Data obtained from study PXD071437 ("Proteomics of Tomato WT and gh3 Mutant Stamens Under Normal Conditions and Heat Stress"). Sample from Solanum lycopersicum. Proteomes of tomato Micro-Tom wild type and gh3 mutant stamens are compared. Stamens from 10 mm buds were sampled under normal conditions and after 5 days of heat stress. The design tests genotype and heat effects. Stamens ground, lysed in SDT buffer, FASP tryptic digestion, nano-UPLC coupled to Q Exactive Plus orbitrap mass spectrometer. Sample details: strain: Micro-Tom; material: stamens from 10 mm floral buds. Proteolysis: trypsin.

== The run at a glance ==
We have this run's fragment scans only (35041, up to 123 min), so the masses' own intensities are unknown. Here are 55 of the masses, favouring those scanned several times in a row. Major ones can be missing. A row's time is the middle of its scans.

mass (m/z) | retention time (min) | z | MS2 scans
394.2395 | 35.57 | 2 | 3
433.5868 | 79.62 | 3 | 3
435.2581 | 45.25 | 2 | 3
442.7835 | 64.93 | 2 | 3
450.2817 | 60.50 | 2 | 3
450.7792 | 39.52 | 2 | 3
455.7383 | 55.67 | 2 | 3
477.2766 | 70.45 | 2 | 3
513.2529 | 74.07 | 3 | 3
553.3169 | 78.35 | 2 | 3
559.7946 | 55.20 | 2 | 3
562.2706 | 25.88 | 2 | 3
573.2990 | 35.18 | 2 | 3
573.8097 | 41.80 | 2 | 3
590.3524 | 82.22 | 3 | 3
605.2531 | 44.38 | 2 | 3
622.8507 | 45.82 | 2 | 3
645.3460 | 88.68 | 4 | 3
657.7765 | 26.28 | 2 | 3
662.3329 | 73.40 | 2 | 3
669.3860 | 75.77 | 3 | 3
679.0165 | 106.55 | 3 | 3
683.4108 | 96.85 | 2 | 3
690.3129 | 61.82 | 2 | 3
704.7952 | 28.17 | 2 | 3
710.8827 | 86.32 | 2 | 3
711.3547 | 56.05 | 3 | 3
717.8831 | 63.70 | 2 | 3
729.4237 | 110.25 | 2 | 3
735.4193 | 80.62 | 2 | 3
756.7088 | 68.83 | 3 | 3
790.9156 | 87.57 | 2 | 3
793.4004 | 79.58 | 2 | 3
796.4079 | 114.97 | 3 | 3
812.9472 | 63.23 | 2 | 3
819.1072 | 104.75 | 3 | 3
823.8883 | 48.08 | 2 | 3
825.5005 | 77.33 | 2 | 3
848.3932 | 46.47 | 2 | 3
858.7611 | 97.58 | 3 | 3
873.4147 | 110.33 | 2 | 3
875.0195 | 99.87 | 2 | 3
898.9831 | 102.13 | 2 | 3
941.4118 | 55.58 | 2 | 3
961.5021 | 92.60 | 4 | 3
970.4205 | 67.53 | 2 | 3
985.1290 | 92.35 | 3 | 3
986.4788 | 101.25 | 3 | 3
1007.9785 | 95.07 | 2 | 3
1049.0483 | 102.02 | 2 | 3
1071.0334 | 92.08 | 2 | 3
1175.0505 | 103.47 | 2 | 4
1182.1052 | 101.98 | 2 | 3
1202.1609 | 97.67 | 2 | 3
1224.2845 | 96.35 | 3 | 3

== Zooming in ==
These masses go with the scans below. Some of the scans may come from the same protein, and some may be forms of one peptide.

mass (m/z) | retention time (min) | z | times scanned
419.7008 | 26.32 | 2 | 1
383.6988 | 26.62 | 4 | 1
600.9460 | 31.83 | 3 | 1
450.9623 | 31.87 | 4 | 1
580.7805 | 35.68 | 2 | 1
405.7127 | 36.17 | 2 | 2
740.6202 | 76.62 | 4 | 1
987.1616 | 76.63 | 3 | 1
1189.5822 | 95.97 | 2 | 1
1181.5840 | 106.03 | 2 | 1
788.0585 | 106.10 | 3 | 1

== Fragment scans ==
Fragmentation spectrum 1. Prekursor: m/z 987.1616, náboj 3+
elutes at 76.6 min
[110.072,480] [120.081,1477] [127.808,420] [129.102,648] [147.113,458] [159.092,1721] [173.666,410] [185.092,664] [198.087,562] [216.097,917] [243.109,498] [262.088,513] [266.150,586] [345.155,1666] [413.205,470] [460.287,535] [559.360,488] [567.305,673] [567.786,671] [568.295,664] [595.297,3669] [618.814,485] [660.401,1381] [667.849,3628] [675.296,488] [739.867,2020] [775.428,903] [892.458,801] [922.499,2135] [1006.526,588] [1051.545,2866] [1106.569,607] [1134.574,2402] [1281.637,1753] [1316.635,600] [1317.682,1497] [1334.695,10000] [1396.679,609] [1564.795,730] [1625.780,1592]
Proposed peptides:
#1 TGWLHPSINQFNTEPSVEFDTVANKK	0.99
Annotated peaks:
imm(H)	110.072
imm(F)	120.081
y1-H2O	129.102
y1	147.113
imm(W)	159.092
internal-PS	185.092
internal-NT-H2O	198.087
internal-NT	216.097
internal-NQ	243.109
b3	345.155
internal-EPSV	413.205
y4	460.287
y5	559.360
y10-NH3^2	567.305
b10^2	567.786
b5	595.297
y6	660.401
y12^2	667.849
internal-PSVEFD	675.296
b13-H2O^2	739.867
y7	775.428
b8	892.458
y8	922.499
b9	1006.526
y9	1051.545
a10	1106.569
b10	1134.574
b11	1281.637
y12-NH3	1317.682
y12	1334.695
y14	1564.795
b14	1625.780

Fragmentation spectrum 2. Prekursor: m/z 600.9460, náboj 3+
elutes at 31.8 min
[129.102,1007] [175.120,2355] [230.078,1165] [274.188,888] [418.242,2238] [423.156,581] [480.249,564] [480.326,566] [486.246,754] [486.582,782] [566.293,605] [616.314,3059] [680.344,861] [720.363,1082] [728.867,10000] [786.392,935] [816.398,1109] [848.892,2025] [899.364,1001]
Proposed peptides:
#1 NDDPQTASRPWDKDR	0.99
Annotated peaks:
y1	175.120
b2	230.078
y3	418.242
y12^3	486.246
y12^3 13C	486.582
y10^2	616.314
y11^2	680.344
y12-NH3^2	720.363
y12^2	728.867
y6	816.398

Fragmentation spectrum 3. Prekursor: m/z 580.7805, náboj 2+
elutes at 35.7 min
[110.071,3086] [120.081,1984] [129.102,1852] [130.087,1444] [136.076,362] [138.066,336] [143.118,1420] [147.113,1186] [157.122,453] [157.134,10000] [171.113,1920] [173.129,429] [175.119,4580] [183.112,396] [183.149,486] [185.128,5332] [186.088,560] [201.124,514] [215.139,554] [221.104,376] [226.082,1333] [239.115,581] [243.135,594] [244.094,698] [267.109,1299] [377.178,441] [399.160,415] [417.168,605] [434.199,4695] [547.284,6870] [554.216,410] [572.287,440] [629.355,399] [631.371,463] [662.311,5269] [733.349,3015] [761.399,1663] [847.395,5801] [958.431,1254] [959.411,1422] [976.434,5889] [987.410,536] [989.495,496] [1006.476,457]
Proposed peptides:
#1 ALENADLGSDR	0.99
Annotated peaks:
internal-LG-CO	143.118
a2	157.134
internal-LG	171.113
y1	175.119
b2	185.128
internal-NA	186.088
internal-LE-CO	215.139
internal-EN-H2O	226.082
internal-LE	243.135
internal-EN	244.094
y3	377.178
y4	434.199
y5	547.284
y6	662.311
y7	733.349
y8	847.395
y9-H2O	958.431
y9-NH3	959.411
y9	976.434

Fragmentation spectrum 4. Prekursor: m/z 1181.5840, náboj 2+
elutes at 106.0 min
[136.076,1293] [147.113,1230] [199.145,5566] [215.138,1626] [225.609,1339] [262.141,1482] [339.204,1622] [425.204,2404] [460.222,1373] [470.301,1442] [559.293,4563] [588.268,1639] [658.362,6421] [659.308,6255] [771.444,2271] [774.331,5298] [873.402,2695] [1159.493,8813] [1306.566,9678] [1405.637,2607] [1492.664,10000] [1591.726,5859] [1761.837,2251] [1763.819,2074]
Proposed peptides:
#1 VVITGMGLVSVFGNDVDAYYDK	0.99
Annotated peaks:
imm(Y)	136.076
y1	147.113
b2	199.145
internal-IT	215.138
y2	262.141
y3	425.204
b5	470.301
y4	588.268
b7	658.362
y5	659.308
b8	771.444
y6	774.331
y7	873.402
y10	1159.493
y11	1306.566
y12	1405.637
y13	1492.664
y14	1591.726
y16	1761.837

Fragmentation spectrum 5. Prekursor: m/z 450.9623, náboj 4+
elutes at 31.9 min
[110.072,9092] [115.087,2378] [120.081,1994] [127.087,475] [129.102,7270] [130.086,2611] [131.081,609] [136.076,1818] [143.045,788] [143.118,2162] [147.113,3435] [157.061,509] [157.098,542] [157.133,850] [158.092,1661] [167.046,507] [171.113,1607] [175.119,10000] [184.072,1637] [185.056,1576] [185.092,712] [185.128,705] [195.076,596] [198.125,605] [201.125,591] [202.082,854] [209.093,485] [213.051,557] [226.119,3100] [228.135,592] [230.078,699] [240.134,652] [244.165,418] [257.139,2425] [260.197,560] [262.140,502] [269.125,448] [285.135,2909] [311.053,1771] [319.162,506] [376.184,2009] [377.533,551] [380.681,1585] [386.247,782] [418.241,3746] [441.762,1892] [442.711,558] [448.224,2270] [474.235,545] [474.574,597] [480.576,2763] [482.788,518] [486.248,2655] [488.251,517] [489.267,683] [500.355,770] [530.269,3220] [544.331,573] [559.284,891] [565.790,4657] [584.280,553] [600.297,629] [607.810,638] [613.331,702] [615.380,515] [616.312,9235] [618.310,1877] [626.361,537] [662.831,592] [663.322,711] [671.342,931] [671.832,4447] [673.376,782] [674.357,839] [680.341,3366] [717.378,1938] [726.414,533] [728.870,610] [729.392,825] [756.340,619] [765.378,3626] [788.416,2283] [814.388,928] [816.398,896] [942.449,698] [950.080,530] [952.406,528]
The same neutral mass as scan 2, in a different charge state and at about the same time. Recurring here: that scan's b2, y1, y3, y6, y10^2, y11^2, y12^2 and y12^3.
Proposed peptides:
#1 NDDPQTASRPWDKDR	0.99
Annotated peaks:
y1-NH3	158.092
y1	175.119
a2	202.082
b2-NH3	213.051
b2	230.078
y9^3	377.533
y3	418.241
y12^3	486.248
y8^2	530.269
y9^2	565.790
y10^2	616.312
y11-H2O^2	671.342
y11-NH3^2	671.832
y11^2	680.341
y12^2	728.870
b13^2	756.340
y6	816.398
Another precursor seems to contribute: HFEIGGDK/2 at m/z 451.72, with y1 147.113, y2 262.140, b2 285.135, y3 319.162, y4 376.184, y5 489.267, b5 584.280, y6 618.310, y7 765.378

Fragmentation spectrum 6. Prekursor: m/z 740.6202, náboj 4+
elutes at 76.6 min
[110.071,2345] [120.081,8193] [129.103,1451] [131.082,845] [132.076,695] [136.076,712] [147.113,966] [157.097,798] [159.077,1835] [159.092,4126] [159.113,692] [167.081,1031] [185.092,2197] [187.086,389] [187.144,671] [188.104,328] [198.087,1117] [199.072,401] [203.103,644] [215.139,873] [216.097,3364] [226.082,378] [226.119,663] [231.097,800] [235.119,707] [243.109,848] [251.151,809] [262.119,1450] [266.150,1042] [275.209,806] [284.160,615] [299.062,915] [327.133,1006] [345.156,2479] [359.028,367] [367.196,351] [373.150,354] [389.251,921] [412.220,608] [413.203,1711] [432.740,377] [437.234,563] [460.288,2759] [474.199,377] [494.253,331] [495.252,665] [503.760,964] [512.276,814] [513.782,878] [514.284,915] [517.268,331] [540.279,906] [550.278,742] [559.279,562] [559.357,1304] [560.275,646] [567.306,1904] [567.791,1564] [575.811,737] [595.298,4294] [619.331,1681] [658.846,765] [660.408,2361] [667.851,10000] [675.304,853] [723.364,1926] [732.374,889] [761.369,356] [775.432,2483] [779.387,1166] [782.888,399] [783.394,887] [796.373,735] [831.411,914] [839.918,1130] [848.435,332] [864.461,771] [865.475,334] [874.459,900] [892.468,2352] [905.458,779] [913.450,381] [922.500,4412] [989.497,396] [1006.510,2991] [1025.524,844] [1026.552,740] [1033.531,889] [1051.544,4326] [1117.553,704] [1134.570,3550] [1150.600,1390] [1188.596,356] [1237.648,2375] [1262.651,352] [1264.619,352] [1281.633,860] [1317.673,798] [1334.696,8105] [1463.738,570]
Same neutral mass as scan 1, at another charge and at about the same time. The peaks in common include scan 1's y4, y5, y6, y7, y8, y9, y12 and y12^2.
Proposed peptides:
#1 TGWLHPSINQFNTEPSVEFDTVANKK	0.99
Annotated peaks:
imm(H)	110.071
imm(F)	120.081
y1-H2O	129.103
a2	131.082
y1	147.113
internal-PS-CO	157.097
b2	159.077
imm(W)	159.092
internal-PS-H2O	167.081
internal-PS	185.092
internal-NT-CO	188.104
internal-NT-H2O	198.087
internal-TE-CO	203.103
internal-NT	216.097
internal-TE	231.097
internal-HP	235.119
internal-NQ	243.109
internal-LH	251.151
internal-FN	262.119
internal-PSV-H2O	266.150
y2	275.209
internal-PSV	284.160
b3	345.156
y3	389.251
internal-PSIN	412.220
internal-EPSV	413.203
y4	460.288
internal-GWLH	494.253
b9^2	503.760
y9-H2O^2	517.268
internal-PSINQ	540.279
b10-NH3^2	559.279
y5	559.357
internal-PSVEF	560.275
a5	567.306
b10^2	567.791
y10^2	575.811
b5	595.298
y11^2	619.331
y12-H2O^2	658.846
y6	660.408
y12^2	667.851
y13-H2O^2	723.364
y13^2	732.374
b7-H2O	761.369
y7	775.432
b7	779.387
y15-NH3^2	831.411
y15^2	839.918
b8-H2O	874.459
b8	892.468
y16^2	913.450
y8	922.500
b9	1006.510
y9-H2O	1033.531
y9	1051.544
b10-NH3	1117.553
b10	1134.570
y11	1237.648
b11-NH3	1264.619
b11	1281.633
y12-NH3	1317.673
y12	1334.696
y13	1463.738

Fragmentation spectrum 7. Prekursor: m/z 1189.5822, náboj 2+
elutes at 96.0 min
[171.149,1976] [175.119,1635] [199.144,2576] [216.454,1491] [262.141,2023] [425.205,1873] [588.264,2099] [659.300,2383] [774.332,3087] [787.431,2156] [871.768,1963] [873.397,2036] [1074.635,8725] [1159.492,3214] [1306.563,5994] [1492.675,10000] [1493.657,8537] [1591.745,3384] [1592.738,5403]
Relative to scan 4, this peptide measures about 16.00 Da heavier. The peaks in common include that scan's y4, y5, y6, y7, y10, y11, y13 and y14. Moved by the same mass: that scan's b8 to 787.431.
Proposed peptides:
#1 VVITGM[Oxidation]GLVSVFGNDVDAYYDK	0.99
Annotated peaks:
a2	171.149
b2	199.144
y2	262.141
y3	425.205
y4	588.264
y5	659.300
y6	774.332
b8	787.431
y7	873.397
y10	1159.492
y11	1306.563
y13	1492.675
y14	1591.745
y14 13C	1592.738

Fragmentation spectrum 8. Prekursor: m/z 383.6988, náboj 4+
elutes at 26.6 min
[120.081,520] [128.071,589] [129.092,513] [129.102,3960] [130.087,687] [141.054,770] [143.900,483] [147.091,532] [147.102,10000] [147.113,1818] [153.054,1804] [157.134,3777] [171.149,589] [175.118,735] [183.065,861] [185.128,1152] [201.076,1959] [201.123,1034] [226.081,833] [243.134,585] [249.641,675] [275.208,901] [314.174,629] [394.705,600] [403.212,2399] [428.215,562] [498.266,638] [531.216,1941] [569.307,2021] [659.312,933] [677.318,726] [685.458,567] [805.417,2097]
Proposed peptides:
#1 ALENADLGSDRDKK	0.90
Annotated peaks:
y1-H2O	129.102
y1-NH3	130.087
y1	147.113
a2	157.134
b2	185.128
y2	275.208
b3	314.174
y7^2	403.212
b4	428.215
y7	805.417

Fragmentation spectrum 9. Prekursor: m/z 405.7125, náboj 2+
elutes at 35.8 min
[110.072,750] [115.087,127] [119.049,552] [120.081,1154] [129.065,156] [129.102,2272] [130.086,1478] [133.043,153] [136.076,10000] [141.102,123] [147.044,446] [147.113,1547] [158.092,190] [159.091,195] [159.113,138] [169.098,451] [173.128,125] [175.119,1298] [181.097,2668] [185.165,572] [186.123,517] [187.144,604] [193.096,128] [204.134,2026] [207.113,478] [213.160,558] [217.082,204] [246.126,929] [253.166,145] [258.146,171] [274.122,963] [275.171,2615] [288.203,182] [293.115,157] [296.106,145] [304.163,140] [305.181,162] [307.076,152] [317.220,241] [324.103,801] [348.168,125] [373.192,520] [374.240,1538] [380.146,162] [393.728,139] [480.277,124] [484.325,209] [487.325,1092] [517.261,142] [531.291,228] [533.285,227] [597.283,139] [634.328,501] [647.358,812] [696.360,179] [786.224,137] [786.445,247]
Proposed peptides:
#1 YC[Carbamidomethyl]IVAGK	0.80
#2 YC[Carbamidomethyl]LVAGK	0.20
Mass alone cannot separate the I and L versions.
Annotated peaks for the leading candidate:
internal-AG	129.065
y1-H2O	129.102
y1-NH3	130.086
imm(C(cam))	133.043
imm(Y)	136.076
y1	147.113
internal-IV-CO	185.165
y2-H2O	186.123
y2	204.134
internal-IV	213.160
internal-C[Carbamidomethyl]I-CO	246.126
y3-NH3	258.146
internal-C[Carbamidomethyl]I	274.122
y3	275.171
a2	296.106
b2	324.103
internal-C[Carbamidomethyl]IV	373.192
y4	374.240
y5	487.325
y6	647.358

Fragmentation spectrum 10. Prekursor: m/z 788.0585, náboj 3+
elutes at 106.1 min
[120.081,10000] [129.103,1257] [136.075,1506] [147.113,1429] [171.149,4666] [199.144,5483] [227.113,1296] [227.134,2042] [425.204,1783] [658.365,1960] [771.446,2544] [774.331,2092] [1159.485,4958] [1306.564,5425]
Same neutral mass as scan 4, at another charge and at about the same time. The peaks in common include scan 4's b2, b7, b8, y1, y3, y6, y10 and y11.
Proposed peptides:
#1 VVITGMGLVSVFGNDVDAYYDK	0.90
Annotated peaks:
imm(F)	120.081
y1-H2O	129.103
imm(Y)	136.075
y1	147.113
a2	171.149
b2	199.144
y3	425.204
b7	658.365
b8	771.446
y6	774.331
y10	1159.485
y11	1306.564

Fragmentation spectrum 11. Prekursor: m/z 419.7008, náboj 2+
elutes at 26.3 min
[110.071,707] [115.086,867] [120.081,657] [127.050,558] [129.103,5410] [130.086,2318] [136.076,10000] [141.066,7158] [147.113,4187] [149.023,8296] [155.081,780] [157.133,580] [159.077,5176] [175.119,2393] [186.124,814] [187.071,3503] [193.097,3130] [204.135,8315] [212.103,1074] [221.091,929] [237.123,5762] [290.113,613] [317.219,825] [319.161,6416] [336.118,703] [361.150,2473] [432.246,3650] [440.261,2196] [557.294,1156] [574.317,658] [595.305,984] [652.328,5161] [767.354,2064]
Proposed peptides:
#1 ADGYIDGK	0.99
Annotated peaks:
y1-H2O	129.103
y1-NH3	130.086
imm(Y)	136.076
y1	147.113
a2	159.077
y2-H2O	186.124
b2	187.071
internal-GY-CO	193.097
y2	204.135
internal-GY	221.091
y3	319.161
internal-DGY	336.118
y4	432.246
y5	595.305
y6	652.328
y7	767.354

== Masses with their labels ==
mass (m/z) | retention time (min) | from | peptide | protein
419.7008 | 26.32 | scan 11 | ADGYIDGK | 3-oxoacyl-[acyl-carrier-protein] synthase I, chloroplastic (A0A3Q7HM51)
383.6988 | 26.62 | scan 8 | ALENADLGSDRDKK | 3-oxoacyl-[acyl-carrier-protein] synthase I, chloroplastic (A0A3Q7HM51)
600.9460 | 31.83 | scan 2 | NDDPQTASRPWDKDR | 3-oxoacyl-[acyl-carrier-protein] synthase I, chloroplastic (A0A3Q7HM51)
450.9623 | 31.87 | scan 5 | NDDPQTASRPWDKDR | 3-oxoacyl-[acyl-carrier-protein] synthase I, chloroplastic (A0A3Q7HM51)
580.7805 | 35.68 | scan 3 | ALENADLGSDR | 3-oxoacyl-[acyl-carrier-protein] synthase I, chloroplastic (A0A3Q7HM51)
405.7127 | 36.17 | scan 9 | YC[Carbamidomethyl]IVAGK (I or L uncertain) | 3-oxoacyl-[acyl-carrier-protein] synthase I, chloroplastic (A0A3Q7HM51)
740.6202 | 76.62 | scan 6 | TGWLHPSINQFNTEPSVEFDTVANKK | 3-oxoacyl-[acyl-carrier-protein] synthase I, chloroplastic (A0A3Q7HM51)
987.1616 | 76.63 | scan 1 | TGWLHPSINQFNTEPSVEFDTVANKK | 3-oxoacyl-[acyl-carrier-protein] synthase I, chloroplastic (A0A3Q7HM51)
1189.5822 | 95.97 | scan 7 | VVITGM[Oxidation]GLVSVFGNDVDAYYDK | 3-oxoacyl-[acyl-carrier-protein] synthase I, chloroplastic (A0A3Q7HM51)
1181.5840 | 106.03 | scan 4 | VVITGMGLVSVFGNDVDAYYDK | 3-oxoacyl-[acyl-carrier-protein] synthase I, chloroplastic (A0A3Q7HM51)
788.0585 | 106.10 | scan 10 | VVITGMGLVSVFGNDVDAYYDK | 3-oxoacyl-[acyl-carrier-protein] synthase I, chloroplastic (A0A3Q7HM51)

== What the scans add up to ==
- Scans 1, 2, 3, 4, 5, 6, 7, 8, 9, 10 and 11: 7 peptides of 3-oxoacyl-[acyl-carrier-protein] synthase I, chloroplastic (LOC101264039, A0A3Q7HM51). These scans cover residues 58-79, 111-118, 129-135, 137-150, 268-282 and 414-439 of its 468 residues.